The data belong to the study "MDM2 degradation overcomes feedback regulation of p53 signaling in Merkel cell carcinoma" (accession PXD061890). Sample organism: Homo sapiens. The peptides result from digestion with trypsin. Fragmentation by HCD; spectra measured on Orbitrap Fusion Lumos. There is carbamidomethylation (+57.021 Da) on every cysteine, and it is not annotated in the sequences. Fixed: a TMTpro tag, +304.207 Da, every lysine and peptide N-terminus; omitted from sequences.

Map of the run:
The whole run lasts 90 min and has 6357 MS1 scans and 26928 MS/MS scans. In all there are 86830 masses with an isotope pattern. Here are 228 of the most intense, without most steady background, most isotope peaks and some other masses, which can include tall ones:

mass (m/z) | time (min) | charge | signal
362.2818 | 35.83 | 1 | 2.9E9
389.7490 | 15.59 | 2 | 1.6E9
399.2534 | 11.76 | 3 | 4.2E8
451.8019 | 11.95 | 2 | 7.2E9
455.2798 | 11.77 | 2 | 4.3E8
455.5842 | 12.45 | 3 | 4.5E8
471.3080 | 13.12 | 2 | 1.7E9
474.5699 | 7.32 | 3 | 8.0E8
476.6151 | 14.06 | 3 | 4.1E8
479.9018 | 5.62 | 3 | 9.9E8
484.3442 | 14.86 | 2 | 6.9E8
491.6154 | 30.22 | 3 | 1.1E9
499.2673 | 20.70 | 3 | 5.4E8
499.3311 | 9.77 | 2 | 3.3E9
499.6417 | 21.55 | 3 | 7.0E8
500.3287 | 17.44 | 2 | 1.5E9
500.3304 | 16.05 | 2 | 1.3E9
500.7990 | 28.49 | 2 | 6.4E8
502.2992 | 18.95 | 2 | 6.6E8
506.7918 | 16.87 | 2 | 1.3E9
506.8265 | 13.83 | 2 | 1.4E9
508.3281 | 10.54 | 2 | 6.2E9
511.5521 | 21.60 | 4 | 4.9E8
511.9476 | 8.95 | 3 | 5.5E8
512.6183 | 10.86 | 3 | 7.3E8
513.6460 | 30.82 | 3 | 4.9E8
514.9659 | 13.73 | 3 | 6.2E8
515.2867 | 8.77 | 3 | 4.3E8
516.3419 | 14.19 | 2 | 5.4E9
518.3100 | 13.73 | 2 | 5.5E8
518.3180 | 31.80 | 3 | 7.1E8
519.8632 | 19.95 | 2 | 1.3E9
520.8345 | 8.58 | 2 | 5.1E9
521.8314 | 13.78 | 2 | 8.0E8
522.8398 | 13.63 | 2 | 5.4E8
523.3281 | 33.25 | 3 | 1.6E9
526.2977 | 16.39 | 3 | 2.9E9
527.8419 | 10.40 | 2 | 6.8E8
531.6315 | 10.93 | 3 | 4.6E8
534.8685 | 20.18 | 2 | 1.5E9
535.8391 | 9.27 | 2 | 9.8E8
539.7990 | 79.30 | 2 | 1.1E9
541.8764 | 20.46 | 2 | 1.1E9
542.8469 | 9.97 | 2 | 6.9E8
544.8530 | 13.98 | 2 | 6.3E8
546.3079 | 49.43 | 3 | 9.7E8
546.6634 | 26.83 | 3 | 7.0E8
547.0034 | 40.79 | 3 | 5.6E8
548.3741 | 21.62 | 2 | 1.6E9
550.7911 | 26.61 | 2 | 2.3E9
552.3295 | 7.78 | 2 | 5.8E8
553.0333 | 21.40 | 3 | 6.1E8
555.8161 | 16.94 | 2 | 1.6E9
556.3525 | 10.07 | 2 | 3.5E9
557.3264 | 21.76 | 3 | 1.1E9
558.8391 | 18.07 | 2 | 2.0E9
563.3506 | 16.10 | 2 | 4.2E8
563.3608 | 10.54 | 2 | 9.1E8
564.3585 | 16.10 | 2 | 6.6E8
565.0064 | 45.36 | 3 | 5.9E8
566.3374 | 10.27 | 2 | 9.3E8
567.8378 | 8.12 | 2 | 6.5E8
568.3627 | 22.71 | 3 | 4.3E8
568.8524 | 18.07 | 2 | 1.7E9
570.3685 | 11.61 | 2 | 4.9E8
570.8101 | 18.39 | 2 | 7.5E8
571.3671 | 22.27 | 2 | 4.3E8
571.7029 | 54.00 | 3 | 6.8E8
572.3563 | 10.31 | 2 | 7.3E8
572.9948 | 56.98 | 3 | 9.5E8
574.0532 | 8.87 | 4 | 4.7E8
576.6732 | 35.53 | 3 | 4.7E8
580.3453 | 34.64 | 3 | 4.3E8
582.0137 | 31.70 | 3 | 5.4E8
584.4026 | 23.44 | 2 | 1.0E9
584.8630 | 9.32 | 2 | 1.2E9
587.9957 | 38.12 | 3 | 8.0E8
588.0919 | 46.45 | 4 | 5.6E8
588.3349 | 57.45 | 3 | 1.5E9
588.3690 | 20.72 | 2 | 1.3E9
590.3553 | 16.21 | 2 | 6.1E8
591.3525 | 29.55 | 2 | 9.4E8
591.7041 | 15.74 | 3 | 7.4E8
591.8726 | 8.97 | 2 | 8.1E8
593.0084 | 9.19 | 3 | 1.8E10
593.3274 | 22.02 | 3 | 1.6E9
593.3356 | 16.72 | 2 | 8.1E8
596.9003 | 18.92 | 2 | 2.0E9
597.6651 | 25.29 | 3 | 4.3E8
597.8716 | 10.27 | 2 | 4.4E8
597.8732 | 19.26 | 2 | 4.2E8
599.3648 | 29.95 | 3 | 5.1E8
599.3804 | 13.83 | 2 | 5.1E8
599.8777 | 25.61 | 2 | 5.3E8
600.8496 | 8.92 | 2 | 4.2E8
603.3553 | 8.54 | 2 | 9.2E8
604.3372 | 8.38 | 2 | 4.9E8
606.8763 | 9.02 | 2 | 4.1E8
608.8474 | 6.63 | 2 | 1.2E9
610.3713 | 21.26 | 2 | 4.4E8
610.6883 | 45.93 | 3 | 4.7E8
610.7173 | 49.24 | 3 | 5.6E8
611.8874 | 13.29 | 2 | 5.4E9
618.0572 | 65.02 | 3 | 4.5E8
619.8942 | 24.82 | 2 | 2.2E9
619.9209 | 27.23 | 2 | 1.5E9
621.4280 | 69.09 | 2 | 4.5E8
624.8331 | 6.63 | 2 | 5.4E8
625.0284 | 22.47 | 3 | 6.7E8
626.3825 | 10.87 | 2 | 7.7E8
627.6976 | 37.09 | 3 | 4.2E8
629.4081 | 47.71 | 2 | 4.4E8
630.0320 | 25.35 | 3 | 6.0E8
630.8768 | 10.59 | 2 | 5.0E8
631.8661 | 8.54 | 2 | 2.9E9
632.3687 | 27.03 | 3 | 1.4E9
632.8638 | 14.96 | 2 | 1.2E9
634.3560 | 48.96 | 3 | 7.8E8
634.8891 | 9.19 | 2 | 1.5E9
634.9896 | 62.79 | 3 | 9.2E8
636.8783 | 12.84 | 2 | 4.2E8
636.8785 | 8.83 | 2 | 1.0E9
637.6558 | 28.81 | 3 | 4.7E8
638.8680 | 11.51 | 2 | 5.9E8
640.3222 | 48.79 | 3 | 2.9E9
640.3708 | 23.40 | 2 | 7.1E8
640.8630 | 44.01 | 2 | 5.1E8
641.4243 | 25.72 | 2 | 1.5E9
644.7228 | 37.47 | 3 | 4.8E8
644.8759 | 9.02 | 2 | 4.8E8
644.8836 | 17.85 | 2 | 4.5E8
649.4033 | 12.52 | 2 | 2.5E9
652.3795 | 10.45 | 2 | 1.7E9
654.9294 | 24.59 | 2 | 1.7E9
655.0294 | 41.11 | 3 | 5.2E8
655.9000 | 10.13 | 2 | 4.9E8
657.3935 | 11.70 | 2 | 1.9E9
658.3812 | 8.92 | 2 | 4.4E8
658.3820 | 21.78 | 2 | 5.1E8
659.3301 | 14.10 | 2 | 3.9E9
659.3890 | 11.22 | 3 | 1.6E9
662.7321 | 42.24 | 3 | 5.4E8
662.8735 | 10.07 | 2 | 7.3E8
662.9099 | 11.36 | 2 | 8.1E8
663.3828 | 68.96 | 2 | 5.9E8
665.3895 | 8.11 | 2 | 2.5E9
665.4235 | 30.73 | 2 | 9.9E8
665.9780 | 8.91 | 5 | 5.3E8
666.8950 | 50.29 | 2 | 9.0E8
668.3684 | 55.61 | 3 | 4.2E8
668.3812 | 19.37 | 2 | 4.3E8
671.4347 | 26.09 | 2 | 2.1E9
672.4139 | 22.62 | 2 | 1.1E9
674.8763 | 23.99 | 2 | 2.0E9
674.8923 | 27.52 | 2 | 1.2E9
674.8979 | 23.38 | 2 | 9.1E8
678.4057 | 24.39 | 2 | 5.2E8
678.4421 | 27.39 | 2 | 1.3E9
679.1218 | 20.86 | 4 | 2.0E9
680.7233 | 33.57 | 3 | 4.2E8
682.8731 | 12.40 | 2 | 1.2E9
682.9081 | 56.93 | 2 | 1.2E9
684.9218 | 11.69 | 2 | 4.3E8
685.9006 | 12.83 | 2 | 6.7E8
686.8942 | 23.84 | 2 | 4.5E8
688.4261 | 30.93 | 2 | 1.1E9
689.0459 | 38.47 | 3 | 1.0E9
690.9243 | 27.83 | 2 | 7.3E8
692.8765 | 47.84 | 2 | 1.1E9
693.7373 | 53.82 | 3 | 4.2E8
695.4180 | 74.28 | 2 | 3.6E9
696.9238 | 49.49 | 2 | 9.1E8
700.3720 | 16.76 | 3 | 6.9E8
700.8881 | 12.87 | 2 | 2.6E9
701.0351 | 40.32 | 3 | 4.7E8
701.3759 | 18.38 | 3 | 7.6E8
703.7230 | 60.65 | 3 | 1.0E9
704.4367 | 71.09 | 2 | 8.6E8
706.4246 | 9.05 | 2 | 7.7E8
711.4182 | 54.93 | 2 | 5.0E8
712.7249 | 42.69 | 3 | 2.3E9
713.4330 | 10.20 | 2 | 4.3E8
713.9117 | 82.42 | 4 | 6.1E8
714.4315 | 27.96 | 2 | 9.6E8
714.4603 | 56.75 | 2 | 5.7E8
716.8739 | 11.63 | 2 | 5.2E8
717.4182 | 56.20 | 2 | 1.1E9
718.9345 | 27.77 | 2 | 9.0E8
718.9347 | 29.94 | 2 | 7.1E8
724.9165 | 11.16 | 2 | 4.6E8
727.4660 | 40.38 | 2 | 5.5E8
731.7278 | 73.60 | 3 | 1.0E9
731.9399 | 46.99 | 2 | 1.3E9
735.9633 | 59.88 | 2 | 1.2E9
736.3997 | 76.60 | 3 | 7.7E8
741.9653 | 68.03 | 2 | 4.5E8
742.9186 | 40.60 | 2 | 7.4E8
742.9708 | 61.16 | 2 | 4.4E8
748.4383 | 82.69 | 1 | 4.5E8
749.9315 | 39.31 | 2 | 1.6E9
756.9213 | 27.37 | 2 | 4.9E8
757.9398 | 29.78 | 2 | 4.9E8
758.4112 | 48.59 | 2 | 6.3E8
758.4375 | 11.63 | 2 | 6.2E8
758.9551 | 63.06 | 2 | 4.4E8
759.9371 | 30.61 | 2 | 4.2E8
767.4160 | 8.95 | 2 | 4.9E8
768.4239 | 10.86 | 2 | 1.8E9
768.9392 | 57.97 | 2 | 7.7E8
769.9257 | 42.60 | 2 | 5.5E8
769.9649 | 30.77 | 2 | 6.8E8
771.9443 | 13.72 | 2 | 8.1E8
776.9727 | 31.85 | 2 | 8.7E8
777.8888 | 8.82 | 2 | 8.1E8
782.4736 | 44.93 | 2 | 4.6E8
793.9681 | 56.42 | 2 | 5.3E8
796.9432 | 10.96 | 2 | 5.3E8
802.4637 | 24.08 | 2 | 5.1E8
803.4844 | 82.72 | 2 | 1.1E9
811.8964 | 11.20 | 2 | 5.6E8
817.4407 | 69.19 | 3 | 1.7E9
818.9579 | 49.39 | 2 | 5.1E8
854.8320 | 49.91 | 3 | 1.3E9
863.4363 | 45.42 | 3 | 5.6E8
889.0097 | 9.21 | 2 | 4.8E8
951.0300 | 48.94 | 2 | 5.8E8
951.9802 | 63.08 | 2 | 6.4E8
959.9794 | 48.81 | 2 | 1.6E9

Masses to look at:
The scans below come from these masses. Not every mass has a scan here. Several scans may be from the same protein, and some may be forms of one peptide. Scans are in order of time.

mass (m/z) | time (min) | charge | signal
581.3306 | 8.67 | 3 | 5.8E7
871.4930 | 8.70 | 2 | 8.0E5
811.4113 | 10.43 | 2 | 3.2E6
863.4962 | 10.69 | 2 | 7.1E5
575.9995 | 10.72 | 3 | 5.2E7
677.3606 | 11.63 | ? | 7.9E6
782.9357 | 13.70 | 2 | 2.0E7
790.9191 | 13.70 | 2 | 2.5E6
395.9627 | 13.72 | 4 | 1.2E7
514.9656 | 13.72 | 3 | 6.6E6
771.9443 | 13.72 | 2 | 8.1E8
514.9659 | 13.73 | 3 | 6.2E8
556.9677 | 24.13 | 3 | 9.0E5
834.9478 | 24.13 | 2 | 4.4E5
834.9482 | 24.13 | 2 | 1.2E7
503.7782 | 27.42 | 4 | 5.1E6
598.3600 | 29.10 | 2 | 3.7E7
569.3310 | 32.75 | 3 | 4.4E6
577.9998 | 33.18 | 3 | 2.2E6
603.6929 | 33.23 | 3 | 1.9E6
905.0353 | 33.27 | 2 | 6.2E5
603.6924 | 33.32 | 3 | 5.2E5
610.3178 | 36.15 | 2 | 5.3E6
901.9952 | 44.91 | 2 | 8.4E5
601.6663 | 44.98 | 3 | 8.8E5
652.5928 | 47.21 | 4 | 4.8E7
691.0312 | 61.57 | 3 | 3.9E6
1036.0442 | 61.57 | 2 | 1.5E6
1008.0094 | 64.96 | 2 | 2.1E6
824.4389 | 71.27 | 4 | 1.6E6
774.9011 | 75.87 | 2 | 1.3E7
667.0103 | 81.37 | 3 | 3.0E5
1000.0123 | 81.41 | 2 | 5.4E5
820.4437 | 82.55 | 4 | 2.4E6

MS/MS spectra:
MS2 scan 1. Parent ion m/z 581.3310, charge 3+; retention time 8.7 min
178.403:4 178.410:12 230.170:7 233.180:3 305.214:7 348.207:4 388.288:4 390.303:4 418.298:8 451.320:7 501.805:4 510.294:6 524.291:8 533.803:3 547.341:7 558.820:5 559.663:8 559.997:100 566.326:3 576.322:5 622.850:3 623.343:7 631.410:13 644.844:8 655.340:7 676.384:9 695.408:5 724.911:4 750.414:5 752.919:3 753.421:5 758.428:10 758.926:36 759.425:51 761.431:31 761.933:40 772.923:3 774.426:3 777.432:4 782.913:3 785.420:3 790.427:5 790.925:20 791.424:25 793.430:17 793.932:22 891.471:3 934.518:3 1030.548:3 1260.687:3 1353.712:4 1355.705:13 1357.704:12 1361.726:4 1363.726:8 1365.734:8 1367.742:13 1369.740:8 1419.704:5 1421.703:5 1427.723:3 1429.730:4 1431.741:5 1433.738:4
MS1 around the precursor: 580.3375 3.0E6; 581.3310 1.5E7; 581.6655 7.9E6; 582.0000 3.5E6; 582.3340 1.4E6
Fragment ions:
* 451.320 = y(1)+
* 695.408 = y(3)+
* 348.207 = y(3)++
* 533.803 = y(6)++
* 418.298 = b(1)+
* 547.341 = b(2)+
* 676.384 = b(3)+
* 777.432 = b(4)+
* 891.471 = b(5)+
* 524.291 = b(6)++
* 631.410 = y(3)-CH4SO+
* 501.805 = y(6)-CH4SO++
* 1260.687 = y(8)-CH4SO+
* 759.425 = b(4)-H2O+
* 1030.548 = b(6)-NH3+
* 390.303 = a(1)+
* 559.997 = p-CH4SO+++
* 305.214 = tag ion
Sequences that fit:
1) IEETNRPM[Oxidation]K (secure, 99%)
From: TRAF2 and NCK-interacting protein kinase (TNIK, Q9UKE5)

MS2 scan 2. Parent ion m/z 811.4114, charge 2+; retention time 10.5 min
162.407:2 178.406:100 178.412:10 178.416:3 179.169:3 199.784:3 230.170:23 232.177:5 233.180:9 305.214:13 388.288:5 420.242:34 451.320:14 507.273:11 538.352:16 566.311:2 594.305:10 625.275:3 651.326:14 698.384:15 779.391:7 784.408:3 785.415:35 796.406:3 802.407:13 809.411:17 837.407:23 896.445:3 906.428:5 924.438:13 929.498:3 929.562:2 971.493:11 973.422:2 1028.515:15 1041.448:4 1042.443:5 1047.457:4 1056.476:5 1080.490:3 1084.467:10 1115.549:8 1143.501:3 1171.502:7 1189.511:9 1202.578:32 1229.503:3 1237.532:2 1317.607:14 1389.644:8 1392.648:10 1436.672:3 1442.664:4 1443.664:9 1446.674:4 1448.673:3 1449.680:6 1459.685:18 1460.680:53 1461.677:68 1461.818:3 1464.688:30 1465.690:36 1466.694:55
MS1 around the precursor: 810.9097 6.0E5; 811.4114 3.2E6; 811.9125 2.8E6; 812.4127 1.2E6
Fragment ions:
* 451.320 = y(1)+
* 538.352 = y(2)+
* 698.384 = y(3)+
* 785.415 = y(4)+
* 971.493 = y(5)+
* 1028.515 = y(6)+
* 1115.549 = y(7)+
* 1202.578 = y(8)+
* 420.242 = b(1)+
* 507.273 = b(2)+
* 594.305 = b(3)+
* 651.326 = b(4)+
* 837.407 = b(5)+
* 924.438 = b(6)+
* 1084.467 = b(7)+
* 1171.502 = b(8)+
* 906.428 = b(6)-H2O+
* 566.311 = a(3)+
* 809.411 = a(5)+
* 896.445 = a(6)+
* 1056.476 = a(7)+
* 1143.501 = a(8)+
* 802.407 = p-H2O++
* 305.214 = tag ion
Sequences that fit:
1) DSSGWSCSK (secure, 99%)
From: ATP-dependent RNA helicase DDX3Y (DDX3Y, O15523)

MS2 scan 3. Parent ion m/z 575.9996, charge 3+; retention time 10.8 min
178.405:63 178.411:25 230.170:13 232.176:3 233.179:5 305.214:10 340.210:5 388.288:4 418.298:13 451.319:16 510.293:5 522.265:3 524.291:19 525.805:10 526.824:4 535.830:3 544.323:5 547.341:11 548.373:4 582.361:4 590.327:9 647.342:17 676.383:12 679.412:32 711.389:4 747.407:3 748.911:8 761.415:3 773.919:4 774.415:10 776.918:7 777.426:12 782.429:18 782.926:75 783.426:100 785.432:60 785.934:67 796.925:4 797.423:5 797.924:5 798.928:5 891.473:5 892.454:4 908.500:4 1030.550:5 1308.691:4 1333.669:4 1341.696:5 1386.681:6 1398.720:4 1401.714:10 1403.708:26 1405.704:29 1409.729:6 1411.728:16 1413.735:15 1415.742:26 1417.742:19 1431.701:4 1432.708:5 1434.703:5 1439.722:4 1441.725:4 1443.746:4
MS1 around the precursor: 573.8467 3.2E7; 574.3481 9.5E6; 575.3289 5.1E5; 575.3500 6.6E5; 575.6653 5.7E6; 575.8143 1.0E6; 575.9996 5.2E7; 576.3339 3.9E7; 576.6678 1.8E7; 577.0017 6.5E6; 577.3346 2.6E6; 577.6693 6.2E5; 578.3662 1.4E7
Compared with scan 1, this peptide measures about 15.99 Da lighter. Recurring here: scan 1's b(1)+, b(2)+, b(3)+, b(4)+, b(5)+, b(6)++ and y(1)+. Shifted by that mass, divided by the ion's charge: scan 1's y(3)+ to 679.412, y(3)++ to 340.210, y(6)++ to 525.805.
Fragment ions:
* 451.319 = y(1)+
* 582.361 = y(2)+
* 679.412 = y(3)+
* 340.210 = y(3)++
* 525.805 = y(6)++
* 590.327 = y(7)++
* 1308.691 = y(8)+
* 418.298 = b(1)+
* 547.341 = b(2)+
* 676.383 = b(3)+
* 777.426 = b(4)+
* 891.473 = b(5)+
* 524.291 = b(6)++
* 1030.550 = b(6)-NH3+
* 305.214 = tag ion
Sequences that fit:
1) IEETNRPMK (secure, 99%)
From: TRAF2 and NCK-interacting protein kinase (TNIK, Q9UKE5)

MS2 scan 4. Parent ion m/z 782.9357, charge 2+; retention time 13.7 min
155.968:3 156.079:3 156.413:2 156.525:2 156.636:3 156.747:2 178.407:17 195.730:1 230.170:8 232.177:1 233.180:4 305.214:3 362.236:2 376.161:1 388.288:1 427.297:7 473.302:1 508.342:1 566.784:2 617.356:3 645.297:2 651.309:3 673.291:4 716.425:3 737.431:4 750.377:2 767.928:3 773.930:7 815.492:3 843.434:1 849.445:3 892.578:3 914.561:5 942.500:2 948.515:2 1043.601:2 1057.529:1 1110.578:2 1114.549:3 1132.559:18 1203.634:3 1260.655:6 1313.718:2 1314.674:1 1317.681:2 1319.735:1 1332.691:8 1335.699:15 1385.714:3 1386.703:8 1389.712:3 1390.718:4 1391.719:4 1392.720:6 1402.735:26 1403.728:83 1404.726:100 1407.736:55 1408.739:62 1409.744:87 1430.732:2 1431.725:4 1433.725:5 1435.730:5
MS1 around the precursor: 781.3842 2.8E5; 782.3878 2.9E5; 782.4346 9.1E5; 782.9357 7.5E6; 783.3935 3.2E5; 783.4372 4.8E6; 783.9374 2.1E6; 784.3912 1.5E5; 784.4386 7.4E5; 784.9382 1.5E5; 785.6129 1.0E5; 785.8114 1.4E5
Fragment ions: no assignments
Sequences that fit: no reliable match

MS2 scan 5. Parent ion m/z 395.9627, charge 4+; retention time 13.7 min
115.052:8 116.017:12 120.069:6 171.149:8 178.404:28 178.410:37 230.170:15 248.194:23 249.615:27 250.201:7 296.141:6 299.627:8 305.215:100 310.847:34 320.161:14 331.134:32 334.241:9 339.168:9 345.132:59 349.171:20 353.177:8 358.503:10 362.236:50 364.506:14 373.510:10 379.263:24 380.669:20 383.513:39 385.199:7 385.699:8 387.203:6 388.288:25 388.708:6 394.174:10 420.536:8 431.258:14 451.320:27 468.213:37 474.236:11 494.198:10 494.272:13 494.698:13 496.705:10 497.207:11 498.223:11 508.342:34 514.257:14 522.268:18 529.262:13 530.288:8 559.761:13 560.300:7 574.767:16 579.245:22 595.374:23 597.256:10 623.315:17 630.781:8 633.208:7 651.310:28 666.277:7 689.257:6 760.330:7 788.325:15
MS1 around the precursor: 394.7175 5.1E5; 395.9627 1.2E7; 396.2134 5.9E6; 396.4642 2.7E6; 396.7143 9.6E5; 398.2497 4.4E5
Fragment ions:
* 451.320 = y(1)+
* 508.342 = y(2)+
* 595.374 = y(3)+
* 530.288 = y(7)++
* 362.236 = b(1)+
* 522.268 = b(2)+
* 689.257 = b(3)+
* 788.325 = b(4)+
* 334.241 = a(1)+
* 494.272 = a(2)+
* 760.330 = a(4)+
* 305.215 = tag ion
Sequences that fit:
1) GCEVVVSGK plus a calcium ion in place of two protons (+37.947 Da), site not determined (probable, 90%)
From: Small ribosomal subunit protein uS3 (RPS3, P23396)

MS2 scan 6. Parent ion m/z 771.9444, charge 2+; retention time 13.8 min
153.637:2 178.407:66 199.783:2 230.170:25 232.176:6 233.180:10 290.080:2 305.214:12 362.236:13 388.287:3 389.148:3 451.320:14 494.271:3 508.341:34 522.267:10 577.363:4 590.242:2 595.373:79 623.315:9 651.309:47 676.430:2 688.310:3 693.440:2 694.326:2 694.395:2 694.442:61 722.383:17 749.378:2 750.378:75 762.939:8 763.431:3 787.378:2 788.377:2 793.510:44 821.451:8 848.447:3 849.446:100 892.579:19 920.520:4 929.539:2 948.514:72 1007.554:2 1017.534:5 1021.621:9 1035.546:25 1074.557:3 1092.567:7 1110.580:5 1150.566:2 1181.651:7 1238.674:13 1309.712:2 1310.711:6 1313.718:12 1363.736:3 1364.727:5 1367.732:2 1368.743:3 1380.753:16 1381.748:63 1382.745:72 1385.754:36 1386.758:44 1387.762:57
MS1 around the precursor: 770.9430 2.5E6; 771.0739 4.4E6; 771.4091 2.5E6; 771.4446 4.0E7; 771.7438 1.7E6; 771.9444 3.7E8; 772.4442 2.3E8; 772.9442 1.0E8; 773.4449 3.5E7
Relative to scan 5, the neutral mass is about 37.95 Da lighter. Shared peaks include that scan's b(1)+, b(2)+, y(1)+, y(2)+ and y(3)+. Shifted by that mass: that scan's b(3)+ to 651.309, b(4)+ to 750.378.
Fragment ions:
* 451.320 = y(1)+
* 508.341 = y(2)+
* 595.373 = y(3)+
* 694.442 = y(4)+
* 793.510 = y(5)+
* 892.579 = y(6)+
* 1021.621 = y(7)+
* 1181.651 = y(8)+
* 362.236 = b(1)+
* 522.267 = b(2)+
* 651.309 = b(3)+
* 750.378 = b(4)+
* 849.446 = b(5)+
* 948.514 = b(6)+
* 1035.546 = b(7)+
* 1092.567 = b(8)+
* 577.363 = y(3)-H2O+
* 676.430 = y(4)-H2O+
* 1017.534 = b(7)-H2O+
* 1074.557 = b(8)-H2O+
* 494.271 = a(2)+
* 623.315 = a(3)+
* 722.383 = a(4)+
* 821.451 = a(5)+
* 920.520 = a(6)+
* 1007.554 = a(7)+
* 762.939 = p-H2O++
* 763.431 = p-NH3++
* 290.080 = internal CE
* 389.148 = internal CEV
* 305.214 = tag ion
Sequences that fit:
1) GCEVVVSGK (secure, 99%)
From: Small ribosomal subunit protein uS3 (RPS3, P23396)

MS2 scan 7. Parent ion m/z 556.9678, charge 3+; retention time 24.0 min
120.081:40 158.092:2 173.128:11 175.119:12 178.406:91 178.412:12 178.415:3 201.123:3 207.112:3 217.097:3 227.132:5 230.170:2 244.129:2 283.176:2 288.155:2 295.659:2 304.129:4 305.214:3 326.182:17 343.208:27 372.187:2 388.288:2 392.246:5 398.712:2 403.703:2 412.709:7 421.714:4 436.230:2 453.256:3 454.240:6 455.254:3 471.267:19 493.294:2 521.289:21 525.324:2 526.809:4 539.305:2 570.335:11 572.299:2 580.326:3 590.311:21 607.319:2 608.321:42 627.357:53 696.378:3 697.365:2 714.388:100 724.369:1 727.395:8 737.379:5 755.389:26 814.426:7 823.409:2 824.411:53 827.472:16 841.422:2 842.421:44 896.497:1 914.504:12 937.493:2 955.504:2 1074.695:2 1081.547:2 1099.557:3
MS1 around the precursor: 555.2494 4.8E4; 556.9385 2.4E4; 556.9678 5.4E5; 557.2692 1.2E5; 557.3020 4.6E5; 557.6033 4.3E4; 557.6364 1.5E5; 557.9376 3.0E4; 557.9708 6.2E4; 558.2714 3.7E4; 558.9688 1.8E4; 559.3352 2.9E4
Fragment ions:
* 175.119 = y(1)+
* 343.208 = y(3)+
* 471.267 = y(4)+
* 570.335 = y(5)+
* 627.357 = y(6)+
* 714.388 = y(7)+
* 827.472 = y(8)+
* 914.504 = y(9)+
* 392.246 = b(1)+
* 521.289 = b(2)+
* 608.321 = b(3)+
* 755.389 = b(4)+
* 842.421 = b(5)+
* 955.504 = b(6)+
* 1099.557 = b(8)+
* 158.092 = y(1)-NH3+
* 326.182 = y(3)-NH3+
* 453.256 = y(4)-H2O+
* 454.240 = y(4)-NH3+
* 696.378 = y(7)-H2O+
* 697.365 = y(7)-NH3+
* 896.497 = y(9)-H2O+
* 590.311 = b(3)-H2O+
* 737.379 = b(4)-H2O+
* 824.411 = b(5)-H2O+
* 937.493 = b(6)-H2O+
* 1081.547 = b(8)-H2O+
* 493.294 = a(2)+
* 580.326 = a(3)+
* 727.395 = a(4)+
* 814.426 = a(5)+
* 173.128 = internal SI-CO
* 201.123 = internal SI
* 244.129 = internal SGV
* 288.155 = internal SIS
* 372.187 = internal SGVQ
* 120.081 = Imm-F
* 305.214 = tag ion
Sequences that fit:
1) SESFSISGVQPAR (secure, 99%)
From: TRAF2 and NCK-interacting protein kinase (TNIK, Q9UKE5)

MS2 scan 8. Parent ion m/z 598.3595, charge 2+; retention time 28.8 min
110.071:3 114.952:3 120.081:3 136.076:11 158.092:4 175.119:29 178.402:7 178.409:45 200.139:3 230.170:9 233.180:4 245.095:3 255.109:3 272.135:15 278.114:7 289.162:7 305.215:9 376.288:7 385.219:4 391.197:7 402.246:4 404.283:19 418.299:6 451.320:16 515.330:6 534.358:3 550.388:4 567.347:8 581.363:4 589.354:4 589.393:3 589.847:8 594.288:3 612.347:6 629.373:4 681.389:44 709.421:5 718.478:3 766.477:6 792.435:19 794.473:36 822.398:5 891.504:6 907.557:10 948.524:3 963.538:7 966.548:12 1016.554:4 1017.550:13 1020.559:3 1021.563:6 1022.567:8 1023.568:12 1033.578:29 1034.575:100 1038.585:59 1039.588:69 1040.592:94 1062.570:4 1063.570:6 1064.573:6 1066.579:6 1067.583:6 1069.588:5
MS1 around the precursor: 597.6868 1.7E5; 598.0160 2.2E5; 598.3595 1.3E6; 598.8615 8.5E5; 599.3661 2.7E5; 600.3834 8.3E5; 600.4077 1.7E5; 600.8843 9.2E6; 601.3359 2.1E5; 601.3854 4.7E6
Fragment ions:
* 175.119 = y(1)+
* 289.162 = y(2)+
* 402.246 = y(3)+
* 515.330 = y(4)+
* 629.373 = y(5)+
* 792.435 = y(6)+
* 404.283 = b(1)+
* 567.347 = b(2)+
* 681.389 = b(3)+
* 794.473 = b(4)+
* 907.557 = b(5)+
* 158.092 = y(1)-NH3+
* 272.135 = y(2)-NH3+
* 385.219 = y(3)-NH3+
* 612.347 = y(5)-NH3+
* 376.288 = a(1)+
* 766.477 = a(4)+
* 589.354 = p-H2O++
* 589.847 = p-NH3++
* 391.197 = internal YNL
* 136.076 = Imm-Y
* 305.215 = tag ion
Sequences that fit:
1) VYNLINR (secure, 99%)
From: TRAF2 and NCK-interacting protein kinase (TNIK, Q9UKE5)

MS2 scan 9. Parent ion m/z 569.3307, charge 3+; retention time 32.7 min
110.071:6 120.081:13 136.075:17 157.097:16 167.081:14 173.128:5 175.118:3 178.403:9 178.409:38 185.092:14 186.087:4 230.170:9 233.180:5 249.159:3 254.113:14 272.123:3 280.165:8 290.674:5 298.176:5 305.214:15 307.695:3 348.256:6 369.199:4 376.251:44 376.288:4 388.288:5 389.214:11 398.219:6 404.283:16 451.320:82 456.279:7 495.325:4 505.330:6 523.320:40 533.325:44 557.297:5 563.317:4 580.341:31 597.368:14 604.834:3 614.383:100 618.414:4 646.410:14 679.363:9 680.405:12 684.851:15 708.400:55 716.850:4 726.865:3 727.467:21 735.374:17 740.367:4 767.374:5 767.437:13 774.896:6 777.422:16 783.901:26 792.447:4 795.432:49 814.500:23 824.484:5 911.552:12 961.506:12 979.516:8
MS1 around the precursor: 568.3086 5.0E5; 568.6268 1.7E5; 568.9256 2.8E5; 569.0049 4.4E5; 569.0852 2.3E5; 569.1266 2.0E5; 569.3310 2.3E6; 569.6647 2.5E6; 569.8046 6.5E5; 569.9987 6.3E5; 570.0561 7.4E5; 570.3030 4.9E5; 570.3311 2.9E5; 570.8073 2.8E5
Fragment ions:
* 451.320 = y(1)+
* 614.383 = y(2)+
* 307.695 = y(2)++
* 727.467 = y(3)+
* 814.500 = y(4)+
* 911.552 = y(5)+
* 456.279 = y(5)++
* 376.251 = b(1)+
* 523.320 = b(2)+
* 580.341 = b(3)+
* 708.400 = b(4)+
* 795.432 = b(5)+
* 979.516 = b(7)+
* 777.422 = b(5)-H2O+
* 961.506 = b(7)-H2O+
* 348.256 = a(1)+
* 495.325 = a(2)+
* 680.405 = a(4)+
* 767.437 = a(5)+
* 157.097 = internal SP-CO
* 167.081 = internal SP-H2O
* 185.092 = internal SP
* 186.087 = internal GQ
* 254.113 = internal SPS-H2O
* 272.123 = internal SPS
* 280.165 = internal PSL-H2O
* 298.176 = internal PSL
* 120.081 = Imm-F
* 136.075 = Imm-Y
* 305.214 = tag ion
Sequences that fit:
1) AFGQSPSLYK (secure, 99%)
From: Zinc finger protein 90 homolog (ZFP90, Q8TF47)

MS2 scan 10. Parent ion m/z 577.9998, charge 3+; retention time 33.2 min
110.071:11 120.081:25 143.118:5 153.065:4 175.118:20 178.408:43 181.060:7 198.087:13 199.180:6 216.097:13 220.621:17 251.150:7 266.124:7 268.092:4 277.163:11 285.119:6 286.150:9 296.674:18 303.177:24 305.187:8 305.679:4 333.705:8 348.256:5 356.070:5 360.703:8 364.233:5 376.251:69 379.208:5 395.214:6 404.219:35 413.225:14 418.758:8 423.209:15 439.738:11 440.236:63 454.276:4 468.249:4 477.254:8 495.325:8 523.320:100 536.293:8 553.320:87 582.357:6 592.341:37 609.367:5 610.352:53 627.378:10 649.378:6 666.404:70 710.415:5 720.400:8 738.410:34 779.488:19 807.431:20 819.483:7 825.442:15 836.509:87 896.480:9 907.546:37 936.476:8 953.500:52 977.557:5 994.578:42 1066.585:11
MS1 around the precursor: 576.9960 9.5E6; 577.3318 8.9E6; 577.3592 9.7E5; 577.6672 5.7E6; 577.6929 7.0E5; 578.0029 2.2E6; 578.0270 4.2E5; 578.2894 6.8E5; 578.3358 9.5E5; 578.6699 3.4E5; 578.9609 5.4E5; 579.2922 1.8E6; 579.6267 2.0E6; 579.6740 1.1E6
Fragment ions:
* 175.118 = y(1)+
* 303.177 = y(2)+
* 440.236 = y(3)+
* 220.621 = y(3)++
* 553.320 = y(4)+
* 277.163 = y(4)++
* 666.404 = y(5)+
* 333.705 = y(5)++
* 779.488 = y(6)+
* 836.509 = y(7)+
* 418.758 = y(7)++
* 907.546 = y(8)+
* 454.276 = y(8)++
* 994.578 = y(9)+
* 376.251 = b(1)+
* 523.320 = b(2)+
* 610.352 = b(3)+
* 738.410 = b(4)+
* 825.442 = b(5)+
* 896.480 = b(6)+
* 953.500 = b(7)+
* 1066.585 = b(8)+
* 286.150 = y(2)-NH3+
* 423.209 = y(3)-NH3+
* 536.293 = y(4)-NH3+
* 649.378 = y(5)-NH3+
* 819.483 = y(7)-NH3+
* 977.557 = y(9)-NH3+
* 592.341 = b(3)-H2O+
* 720.400 = b(4)-H2O+
* 807.431 = b(5)-H2O+
* 936.476 = b(7)-NH3+
* 348.256 = a(1)+
* 495.325 = a(2)+
* 582.357 = a(3)+
* 710.415 = a(4)+
* 198.087 = internal SQ-H2O
* 216.097 = internal SQ
* 251.150 = internal LH
* 266.124 = internal HQ
* 364.233 = internal ILH
* 379.208 = internal LHQ
* 110.071 = Imm-H
* 120.081 = Imm-F
Sequences that fit:
1) AFSQSAGLILHQR (secure, 99%)
From: Zinc finger protein with KRAB and SCAN domains 8 (ZKSCAN8, Q15776)

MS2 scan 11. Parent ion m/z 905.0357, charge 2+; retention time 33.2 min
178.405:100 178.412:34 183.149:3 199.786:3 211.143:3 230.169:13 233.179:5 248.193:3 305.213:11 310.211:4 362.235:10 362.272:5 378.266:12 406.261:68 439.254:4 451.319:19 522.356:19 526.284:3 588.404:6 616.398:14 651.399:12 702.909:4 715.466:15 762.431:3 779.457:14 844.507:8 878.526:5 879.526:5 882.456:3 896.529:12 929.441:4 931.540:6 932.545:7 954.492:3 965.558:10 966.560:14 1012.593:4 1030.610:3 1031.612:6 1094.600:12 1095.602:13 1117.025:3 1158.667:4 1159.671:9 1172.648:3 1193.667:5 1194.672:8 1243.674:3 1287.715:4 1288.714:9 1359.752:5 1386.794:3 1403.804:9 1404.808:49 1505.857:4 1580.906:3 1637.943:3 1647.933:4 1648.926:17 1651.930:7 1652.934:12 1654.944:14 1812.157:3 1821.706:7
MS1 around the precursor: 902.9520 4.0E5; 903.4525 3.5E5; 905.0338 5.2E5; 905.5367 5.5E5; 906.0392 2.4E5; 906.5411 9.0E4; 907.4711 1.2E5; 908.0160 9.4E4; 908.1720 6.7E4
Fragment ions:
* 451.319 = y(1)+
* 522.356 = y(2)+
* 651.399 = y(3)+
* 779.457 = y(4)+
* 878.526 = y(5)+
* 965.558 = y(6)+
* 1094.600 = y(7)+
* 1193.667 = y(8)+
* 1403.804 = y(10)+
* 406.261 = b(1)+
* 616.398 = b(3)+
* 715.466 = b(4)+
* 844.507 = b(5)+
* 931.540 = b(6)+
* 1030.610 = b(7)+
* 1158.667 = b(8)+
* 1287.715 = b(9)+
* 762.431 = y(4)-NH3+
* 1012.593 = b(7)-H2O+
* 378.266 = a(1)+
* 588.404 = a(3)+
* 310.211 = internal PLV
* 439.254 = internal PLVE
* 526.284 = internal PLVES
* 305.213 = tag ion
* 879.526 = y(5)+ iso1
* 932.545 = b(6)+ iso1
* 1095.602 = y(7)+ iso1
* 1194.672 = y(8)+ iso1
Sequences that fit:
1) TPLVESVQEAK (secure, 99%)
From: DNA annealing helicase and endonuclease ZRANB3 (ZRANB3, Q5FWF4)

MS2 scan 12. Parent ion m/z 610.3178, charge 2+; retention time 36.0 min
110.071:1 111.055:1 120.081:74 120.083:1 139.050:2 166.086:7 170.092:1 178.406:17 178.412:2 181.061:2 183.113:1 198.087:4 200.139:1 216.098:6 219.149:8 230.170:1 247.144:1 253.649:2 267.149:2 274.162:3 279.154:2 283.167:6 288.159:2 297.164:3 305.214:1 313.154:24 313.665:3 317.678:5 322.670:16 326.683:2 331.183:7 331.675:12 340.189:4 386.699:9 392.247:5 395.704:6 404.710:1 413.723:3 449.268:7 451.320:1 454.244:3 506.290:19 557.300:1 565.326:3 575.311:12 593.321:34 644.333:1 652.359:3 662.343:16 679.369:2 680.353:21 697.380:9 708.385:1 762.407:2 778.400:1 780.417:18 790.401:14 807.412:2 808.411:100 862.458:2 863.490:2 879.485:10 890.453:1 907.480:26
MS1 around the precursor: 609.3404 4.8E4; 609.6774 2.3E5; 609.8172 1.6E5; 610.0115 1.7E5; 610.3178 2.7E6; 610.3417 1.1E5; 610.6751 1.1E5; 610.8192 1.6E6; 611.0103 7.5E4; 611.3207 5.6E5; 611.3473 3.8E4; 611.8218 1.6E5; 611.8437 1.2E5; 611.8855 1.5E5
Fragment ions:
* 166.086 = y(1)+
* 313.154 = y(2)+
* 392.247 = b(1)+
* 449.268 = b(2)+
* 506.290 = b(3)+
* 593.321 = b(4)+
* 680.353 = b(5)+
* 808.411 = b(6)+
* 907.480 = b(7)+
* 575.311 = b(4)-H2O+
* 662.343 = b(5)-H2O+
* 790.401 = b(6)-H2O+
* 890.453 = b(7)-NH3+
* 565.326 = a(4)+
* 652.359 = a(5)+
* 780.417 = a(6)+
* 879.485 = a(7)+
* 198.087 = internal SQ-H2O
* 216.098 = internal SQ
* 219.149 = internal VF-CO
* 247.144 = internal VF
* 120.081 = Imm-F
* 305.214 = tag ion
Sequences that fit:
1) SGGSSQVFF (secure, 99%)
From: TRAF2 and NCK-interacting protein kinase (TNIK, Q9UKE5)

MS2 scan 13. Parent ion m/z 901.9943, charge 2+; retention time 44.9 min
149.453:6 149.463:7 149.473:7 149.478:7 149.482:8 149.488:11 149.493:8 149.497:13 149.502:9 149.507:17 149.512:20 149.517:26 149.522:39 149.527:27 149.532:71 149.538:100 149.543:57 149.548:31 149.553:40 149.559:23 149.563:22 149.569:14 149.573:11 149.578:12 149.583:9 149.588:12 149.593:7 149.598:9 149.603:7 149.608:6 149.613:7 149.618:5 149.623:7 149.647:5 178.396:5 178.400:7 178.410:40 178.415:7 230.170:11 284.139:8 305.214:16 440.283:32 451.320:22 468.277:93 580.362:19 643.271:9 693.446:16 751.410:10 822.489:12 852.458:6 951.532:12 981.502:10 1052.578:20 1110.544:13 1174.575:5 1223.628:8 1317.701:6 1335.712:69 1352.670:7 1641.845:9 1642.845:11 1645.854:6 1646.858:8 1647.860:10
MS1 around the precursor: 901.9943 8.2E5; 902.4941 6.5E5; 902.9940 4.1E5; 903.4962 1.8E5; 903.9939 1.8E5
Fragment ions:
* 451.320 = y(1)+
* 580.362 = y(2)+
* 693.446 = y(3)+
* 822.489 = y(4)+
* 951.532 = y(5)+
* 1052.578 = y(6)+
* 1335.712 = y(8)+
* 468.277 = b(1)+
* 751.410 = b(3)+
* 852.458 = b(4)+
* 981.502 = b(5)+
* 1110.544 = b(6)+
* 1223.628 = b(7)+
* 1352.670 = b(8)+
* 1317.701 = y(8)-H2O+
* 440.283 = a(1)+
* 643.271 = internal PWTEE
* 305.214 = tag ion
Sequences that fit:
1) YPWTEEIEK (secure, 99%)
From: DNA annealing helicase and endonuclease ZRANB3 (ZRANB3, Q5FWF4)

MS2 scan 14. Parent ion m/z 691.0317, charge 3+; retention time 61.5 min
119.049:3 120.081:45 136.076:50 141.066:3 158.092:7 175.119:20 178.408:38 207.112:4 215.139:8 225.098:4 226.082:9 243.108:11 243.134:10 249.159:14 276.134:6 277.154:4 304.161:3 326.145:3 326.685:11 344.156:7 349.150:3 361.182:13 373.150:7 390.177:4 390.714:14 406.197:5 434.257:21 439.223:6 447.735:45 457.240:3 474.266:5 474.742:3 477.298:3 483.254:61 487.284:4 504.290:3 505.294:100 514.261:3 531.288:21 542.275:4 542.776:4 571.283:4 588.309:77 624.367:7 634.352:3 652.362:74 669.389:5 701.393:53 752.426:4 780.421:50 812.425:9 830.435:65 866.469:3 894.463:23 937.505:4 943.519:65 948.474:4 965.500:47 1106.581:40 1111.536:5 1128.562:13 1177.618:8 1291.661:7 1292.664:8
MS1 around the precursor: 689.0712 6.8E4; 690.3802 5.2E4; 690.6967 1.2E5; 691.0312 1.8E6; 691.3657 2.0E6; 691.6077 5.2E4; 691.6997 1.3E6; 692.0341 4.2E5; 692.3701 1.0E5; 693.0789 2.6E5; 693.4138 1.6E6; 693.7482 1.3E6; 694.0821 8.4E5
Fragment ions:
* 175.119 = y(1)+
* 304.161 = y(2)+
* 361.182 = y(3)+
* 474.266 = y(4)+
* 531.288 = y(5)+
* 588.309 = y(6)+
* 701.393 = y(7)+
* 830.435 = y(8)+
* 943.519 = y(9)+
* 1106.581 = y(10)+
* 1177.618 = y(11)+
* 1291.661 = y(12)+
* 434.257 = b(1)+
* 505.294 = b(2)+
* 652.362 = b(3)+
* 780.421 = b(4)+
* 894.463 = b(5)+
* 965.500 = b(6)+
* 1128.562 = b(7)+
* 158.092 = y(1)-NH3+
* 344.156 = y(3)-NH3+
* 457.240 = y(4)-NH3+
* 514.261 = y(5)-NH3+
* 571.283 = y(6)-NH3+
* 812.425 = y(8)-H2O+
* 487.284 = b(2)-H2O+
* 634.352 = b(3)-H2O+
* 948.474 = b(6)-NH3+
* 1111.536 = b(7)-NH3+
* 477.298 = a(2)+
* 624.367 = a(3)+
* 752.426 = a(4)+
* 866.469 = a(5)+
* 937.505 = a(6)+
* 215.139 = internal LE-CO
* 243.108 = internal QN
* 243.134 = internal LE
* 249.159 = internal YL-CO
* 276.134 = internal FQ
* 277.154 = internal YL
* 349.150 = internal NAY
* 390.177 = internal FQN
* 406.197 = internal YLE
* 120.081 = Imm-F
* 136.076 = Imm-Y
* 1292.664 = y(12)+ iso1
Sequences that fit:
1) EAFQNAYLELGGLGER (secure, 99%)
From: Sodium/potassium-transporting ATPase subunit alpha-3 (ATP1A3, P13637) (or a close relative)

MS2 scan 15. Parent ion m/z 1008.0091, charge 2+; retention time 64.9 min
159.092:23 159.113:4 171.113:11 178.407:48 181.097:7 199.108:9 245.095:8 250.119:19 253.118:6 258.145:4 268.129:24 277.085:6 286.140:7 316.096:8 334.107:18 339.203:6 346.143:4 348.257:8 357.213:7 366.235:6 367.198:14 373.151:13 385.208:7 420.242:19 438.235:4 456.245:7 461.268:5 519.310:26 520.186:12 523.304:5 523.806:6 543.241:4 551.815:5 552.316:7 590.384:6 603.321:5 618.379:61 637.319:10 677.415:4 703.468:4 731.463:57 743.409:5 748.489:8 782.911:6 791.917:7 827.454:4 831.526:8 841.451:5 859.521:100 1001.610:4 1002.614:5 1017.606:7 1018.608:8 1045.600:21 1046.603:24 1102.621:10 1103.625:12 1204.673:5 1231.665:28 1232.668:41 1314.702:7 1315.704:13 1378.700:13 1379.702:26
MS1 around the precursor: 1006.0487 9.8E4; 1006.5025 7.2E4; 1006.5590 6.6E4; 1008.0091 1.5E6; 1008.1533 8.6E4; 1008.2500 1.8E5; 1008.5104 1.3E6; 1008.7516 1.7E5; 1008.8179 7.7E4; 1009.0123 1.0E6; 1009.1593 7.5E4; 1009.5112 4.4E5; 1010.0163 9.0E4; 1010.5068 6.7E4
Fragment ions:
* 253.118 = y(2)+
* 637.319 = y(6)+
* 420.242 = b(1)+
* 519.310 = b(2)+
* 618.379 = b(3)+
* 731.463 = b(4)+
* 859.521 = b(5)+
* 1045.600 = b(6)+
* 1102.621 = b(7)+
* 1231.665 = b(8)+
* 1378.700 = b(9)+
* 1314.702 = b(9)-CH4SO+
* 590.384 = a(3)+
* 703.468 = a(4)+
* 831.526 = a(5)+
* 1017.606 = a(6)+
* 171.113 = internal VA
* 181.097 = internal PT-H2O
* 199.108 = internal PT
* 245.095 = internal M[Oxidation]P
* 258.145 = internal SVA
* 268.129 = internal PTS-H2O
* 277.085 = internal EM[Oxidation]
* 286.140 = internal PTS
* 316.096 = internal GEM[Oxidation]-H2O
* 334.107 = internal GEM[Oxidation]
* 346.143 = internal M[Oxidation]PT
* 373.151 = internal WGE
* 385.208 = internal PTSV
* 456.245 = internal PTSVA
* 520.186 = internal WGEM[Oxidation]
* 159.092 = Imm-W
* 1018.608 = a(6)+ iso1
* 1046.603 = b(6)+ iso1
* 1103.625 = b(7)+ iso1
* 1232.668 = b(8)+ iso1
Sequences that fit:
1) DVVLQWGEM[Oxidation]PTSVAY (secure, 99%)
From: TRAF2 and NCK-interacting protein kinase (TNIK, Q9UKE5) (or a close relative)

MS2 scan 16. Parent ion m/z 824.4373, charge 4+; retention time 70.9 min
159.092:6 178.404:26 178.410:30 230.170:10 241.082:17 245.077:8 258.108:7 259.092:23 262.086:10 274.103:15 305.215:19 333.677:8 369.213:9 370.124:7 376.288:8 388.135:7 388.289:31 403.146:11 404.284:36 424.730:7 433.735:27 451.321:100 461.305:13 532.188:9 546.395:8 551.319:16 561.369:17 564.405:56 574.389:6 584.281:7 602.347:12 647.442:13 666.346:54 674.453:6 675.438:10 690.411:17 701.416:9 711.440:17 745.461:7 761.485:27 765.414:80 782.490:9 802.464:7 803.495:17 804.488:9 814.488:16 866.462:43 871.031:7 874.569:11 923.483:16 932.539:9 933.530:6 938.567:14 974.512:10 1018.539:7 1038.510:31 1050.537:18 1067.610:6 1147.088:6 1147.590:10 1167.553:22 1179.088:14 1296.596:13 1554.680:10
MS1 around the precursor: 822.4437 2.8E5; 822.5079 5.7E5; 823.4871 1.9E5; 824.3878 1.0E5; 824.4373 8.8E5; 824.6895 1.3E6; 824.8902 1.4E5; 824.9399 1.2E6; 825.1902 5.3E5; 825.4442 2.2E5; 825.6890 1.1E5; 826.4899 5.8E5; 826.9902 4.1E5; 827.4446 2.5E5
Fragment ions:
* 451.321 = y(1)+
* 564.405 = y(2)+
* 711.440 = y(3)+
* 938.567 = y(5)+
* 1067.610 = y(6)+
* 814.488 = y(8)++
* 871.031 = y(9)++
* 404.284 = b(1)+
* 551.319 = b(2)+
* 666.346 = b(3)+
* 765.414 = b(4)+
* 866.462 = b(5)+
* 923.483 = b(6)+
* 1038.510 = b(7)+
* 1167.553 = b(8)+
* 1296.596 = b(9)+
* 1554.680 = b(11)+
* 1050.537 = b(13)++
* 1179.088 = b(15)++
* 546.395 = y(2)-H2O+
* 647.442 = y(3)-CH4SO+
* 761.485 = y(4)-CH4SO+
* 874.569 = y(5)-CH4SO+
* 782.490 = y(8)-CH4SO++
* 602.347 = b(3)-CH4SO+
* 701.416 = b(4)-CH4SO+
* 802.464 = b(5)-CH4SO+
* 974.512 = b(7)-CH4SO+
* 376.288 = a(1)+
* 241.082 = internal EE-H2O
* 245.077 = internal DE
* 258.108 = internal QE
* 259.092 = internal EE
* 262.086 = internal NM[Oxidation]
* 274.103 = internal TGD
* 370.124 = internal EEE-H2O
* 388.135 = internal EEE
* 403.146 = internal TGDE
* 561.369 = internal KQ
* 674.453 = internal IKQ
* 675.438 = internal EIK
* 690.411 = internal KQE
* 803.495 = internal EIKQ
* 305.215 = tag ion
Sequences that fit:
1) VM[Oxidation]DVTGDEEEEIKQEINM[Oxidation]LK (secure, 99%)
From: TRAF2 and NCK-interacting protein kinase (TNIK, Q9UKE5)

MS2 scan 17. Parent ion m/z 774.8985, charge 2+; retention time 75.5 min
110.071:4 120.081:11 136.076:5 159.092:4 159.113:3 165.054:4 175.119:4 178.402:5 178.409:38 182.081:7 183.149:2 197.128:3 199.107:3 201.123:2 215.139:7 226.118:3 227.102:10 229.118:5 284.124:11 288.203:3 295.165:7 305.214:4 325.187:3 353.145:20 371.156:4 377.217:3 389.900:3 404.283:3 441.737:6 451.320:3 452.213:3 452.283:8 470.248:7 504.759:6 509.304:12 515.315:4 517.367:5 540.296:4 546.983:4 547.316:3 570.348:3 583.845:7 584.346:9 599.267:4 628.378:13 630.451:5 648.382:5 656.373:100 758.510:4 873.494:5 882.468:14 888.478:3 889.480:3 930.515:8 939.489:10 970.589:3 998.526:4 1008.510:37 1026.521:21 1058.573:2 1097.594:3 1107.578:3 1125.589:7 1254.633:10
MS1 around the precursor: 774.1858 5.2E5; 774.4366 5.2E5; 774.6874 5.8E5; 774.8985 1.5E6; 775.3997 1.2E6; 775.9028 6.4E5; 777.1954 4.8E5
Fragment ions:
* 182.081 = y(1)+
* 295.165 = y(2)+
* 452.283 = b(1)+
* 509.304 = b(2)+
* 656.373 = b(3)+
* 882.468 = b(5)+
* 939.489 = b(6)+
* 1026.521 = b(7)+
* 1125.589 = b(8)+
* 1254.633 = b(9)+
* 1008.510 = b(7)-H2O+
* 1107.578 = b(8)-H2O+
* 628.378 = a(3)+
* 998.526 = a(7)+
* 1097.594 = a(8)+
* 199.107 = internal PE-CO
* 201.123 = internal VE-CO
* 227.102 = internal PE
* 229.118 = internal VE
* 284.124 = internal PEG
* 371.156 = internal PEGS
* 599.267 = internal PEGSVE
* 120.081 = Imm-F
* 136.076 = Imm-Y
* 305.214 = tag ion
Sequences that fit:
1) FGFPEGSVELY (secure, 99%)
From: Small ribosomal subunit protein uS3 (RPS3, P23396)

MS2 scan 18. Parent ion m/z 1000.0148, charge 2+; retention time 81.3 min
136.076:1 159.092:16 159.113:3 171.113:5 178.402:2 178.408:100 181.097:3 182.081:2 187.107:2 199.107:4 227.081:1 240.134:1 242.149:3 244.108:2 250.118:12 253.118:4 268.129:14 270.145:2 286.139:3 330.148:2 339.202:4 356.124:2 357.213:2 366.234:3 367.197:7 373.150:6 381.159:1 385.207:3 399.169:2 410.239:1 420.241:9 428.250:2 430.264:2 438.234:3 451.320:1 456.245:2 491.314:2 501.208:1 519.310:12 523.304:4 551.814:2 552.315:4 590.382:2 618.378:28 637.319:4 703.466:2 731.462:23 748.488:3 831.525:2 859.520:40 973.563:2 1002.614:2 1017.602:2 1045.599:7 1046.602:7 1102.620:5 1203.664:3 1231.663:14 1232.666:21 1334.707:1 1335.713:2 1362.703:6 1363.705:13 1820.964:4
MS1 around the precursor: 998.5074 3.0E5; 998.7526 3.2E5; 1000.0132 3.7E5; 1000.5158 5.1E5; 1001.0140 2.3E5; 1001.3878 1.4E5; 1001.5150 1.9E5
Against scan 15, this peptide measures about 15.99 Da lighter. The peaks in common include scan 15's b(3)+, b(4)+, b(5)+, b(6)+, b(7)+, b(8)+, y(2)+ and y(6)+. Shifted by that mass: that scan's b(9)+ to 1362.703.
Fragment ions:
* 182.081 = y(1)+
* 253.118 = y(2)+
* 637.319 = y(6)+
* 420.241 = b(1)+
* 519.310 = b(2)+
* 618.378 = b(3)+
* 731.462 = b(4)+
* 859.520 = b(5)+
* 1045.599 = b(6)+
* 1102.620 = b(7)+
* 1231.663 = b(8)+
* 1362.703 = b(9)+
* 491.314 = a(2)+
* 590.382 = a(3)+
* 703.466 = a(4)+
* 831.525 = a(5)+
* 1017.602 = a(6)+
* 1203.664 = a(8)+
* 1334.707 = a(9)+
* 268.129 = internal PTS-H2O
* 286.139 = internal PTS
* 330.148 = internal MPT
* 373.150 = internal WGE
* 385.207 = internal PTSV
* 456.245 = internal PTSVA
* 501.208 = internal QWGE
* 136.076 = Imm-Y
* 159.092 = Imm-W
* 1046.602 = b(6)+ iso1
* 1232.666 = b(8)+ iso1
Sequences that fit:
1) DVVLQWGEMPTSVAY (secure, 99%)
From: TRAF2 and NCK-interacting protein kinase (TNIK, Q9UKE5) (or a close relative)

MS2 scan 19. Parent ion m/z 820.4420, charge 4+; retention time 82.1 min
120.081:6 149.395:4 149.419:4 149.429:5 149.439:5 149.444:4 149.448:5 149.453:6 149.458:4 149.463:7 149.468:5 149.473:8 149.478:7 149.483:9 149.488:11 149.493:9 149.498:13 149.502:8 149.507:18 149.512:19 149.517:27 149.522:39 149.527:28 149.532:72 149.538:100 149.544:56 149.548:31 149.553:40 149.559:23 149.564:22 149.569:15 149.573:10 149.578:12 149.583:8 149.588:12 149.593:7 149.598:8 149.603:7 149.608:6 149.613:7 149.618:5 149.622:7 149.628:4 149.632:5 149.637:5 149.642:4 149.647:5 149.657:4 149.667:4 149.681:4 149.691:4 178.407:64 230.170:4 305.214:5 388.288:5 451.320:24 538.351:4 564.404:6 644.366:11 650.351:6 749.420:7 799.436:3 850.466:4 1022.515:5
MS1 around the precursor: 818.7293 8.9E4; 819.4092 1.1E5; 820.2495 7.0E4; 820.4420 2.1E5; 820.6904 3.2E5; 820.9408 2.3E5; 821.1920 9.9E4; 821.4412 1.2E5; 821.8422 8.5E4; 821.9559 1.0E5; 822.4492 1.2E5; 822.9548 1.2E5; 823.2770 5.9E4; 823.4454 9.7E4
Compared with scan 16, the neutral mass is about 15.98 Da lighter. Recurring here: that scan's y(1)+ and y(2)+. Moved by the same mass: scan 16's b(3)+ to 650.351, b(4)+ to 749.420, b(5)+ to 850.466, b(7)+ to 1022.515.
Fragment ions:
* 451.320 = y(1)+
* 564.404 = y(2)+
* 650.351 = b(3)+
* 749.420 = b(4)+
* 850.466 = b(5)+
* 1022.515 = b(7)+
* 305.214 = tag ion
Sequences that fit:
1) VMDVTGDEEEEIKQEINM[Oxidation]LK (probable, 90%)
From: TRAF2 and NCK-interacting protein kinase (TNIK, Q9UKE5)

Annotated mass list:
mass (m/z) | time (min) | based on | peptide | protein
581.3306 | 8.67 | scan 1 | IEETNRPM[Oxidation]K | TNIK
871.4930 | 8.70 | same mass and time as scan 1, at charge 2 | IEETNRPM[Oxidation]K | TNIK
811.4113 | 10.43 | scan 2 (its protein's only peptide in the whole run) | DSSGWSCSK | DDX3Y (rests on one peptide)
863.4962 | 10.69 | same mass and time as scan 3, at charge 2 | IEETNRPMK | TNIK
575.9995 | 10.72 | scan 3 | IEETNRPMK | TNIK
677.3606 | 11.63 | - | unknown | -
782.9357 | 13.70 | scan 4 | unknown | -
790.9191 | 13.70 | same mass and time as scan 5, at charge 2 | GCEVVVSGK and a calcium ion in place of two protons (+37.947 Da), position not fixed by the fragments | RPS3
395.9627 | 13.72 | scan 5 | GCEVVVSGK and a calcium ion in place of two protons (+37.947 Da), position not fixed by the fragments | RPS3
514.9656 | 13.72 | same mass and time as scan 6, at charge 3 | GCEVVVSGK | RPS3
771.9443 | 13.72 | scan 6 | GCEVVVSGK | RPS3
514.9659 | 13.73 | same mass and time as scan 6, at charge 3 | GCEVVVSGK | RPS3
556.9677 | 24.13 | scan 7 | SESFSISGVQPAR | TNIK
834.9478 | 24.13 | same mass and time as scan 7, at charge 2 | SESFSISGVQPAR | TNIK
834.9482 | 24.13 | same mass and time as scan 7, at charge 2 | SESFSISGVQPAR | TNIK
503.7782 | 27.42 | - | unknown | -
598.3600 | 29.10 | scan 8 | VYNLINR | TNIK
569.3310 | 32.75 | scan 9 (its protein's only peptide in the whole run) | AFGQSPSLYK | ZFP90 (rests on one peptide)
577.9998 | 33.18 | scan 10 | AFSQSAGLILHQR | ZKSCAN8
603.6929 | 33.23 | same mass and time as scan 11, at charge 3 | TPLVESVQEAK | ZRANB3
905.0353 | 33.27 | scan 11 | TPLVESVQEAK | ZRANB3
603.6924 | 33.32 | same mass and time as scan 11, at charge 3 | TPLVESVQEAK | ZRANB3
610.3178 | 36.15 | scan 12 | SGGSSQVFF | TNIK
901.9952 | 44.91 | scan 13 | YPWTEEIEK | ZRANB3
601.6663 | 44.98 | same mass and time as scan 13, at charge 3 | YPWTEEIEK | ZRANB3
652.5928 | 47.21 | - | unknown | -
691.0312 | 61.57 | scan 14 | EAFQNAYLELGGLGER | ATP1A3 (or a close relative)
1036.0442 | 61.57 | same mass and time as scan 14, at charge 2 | EAFQNAYLELGGLGER | ATP1A3 (or a close relative)
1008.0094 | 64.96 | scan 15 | DVVLQWGEM[Oxidation]PTSVAY | TNIK (or a close relative)
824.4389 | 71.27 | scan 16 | VM[Oxidation]DVTGDEEEEIKQEINM[Oxidation]LK | TNIK
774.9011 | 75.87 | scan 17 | FGFPEGSVELY | RPS3
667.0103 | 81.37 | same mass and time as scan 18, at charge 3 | DVVLQWGEMPTSVAY | TNIK (or a close relative)
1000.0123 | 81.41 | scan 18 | DVVLQWGEMPTSVAY | TNIK (or a close relative)
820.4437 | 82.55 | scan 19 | VMDVTGDEEEEIKQEINM[Oxidation]LK | TNIK

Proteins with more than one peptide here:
- Scans 1, 3, 7, 8, 12, 15, 16, 18 and 19: 6 peptides of TRAF2 and NCK-interacting protein kinase (TNIK, Q9UKE5). These scans cover residues 55-74, 568-580, 816-824, 1079-1085, 1274-1288 and 1341-1349 of its 1360 residues. 1 of the peptides could also come from a close relative.
- Scans 5, 6 and 17: 2 peptides of Small ribosomal subunit protein uS3 (RPS3, P23396). These scans cover residues 77-87 and 133-141 of its 243 residues.
- Scans 11 and 13: 2 peptides of DNA annealing helicase and endonuclease ZRANB3 (ZRANB3, Q5FWF4). These scans cover residues 92-100 and 602-612 of its 1079 residues.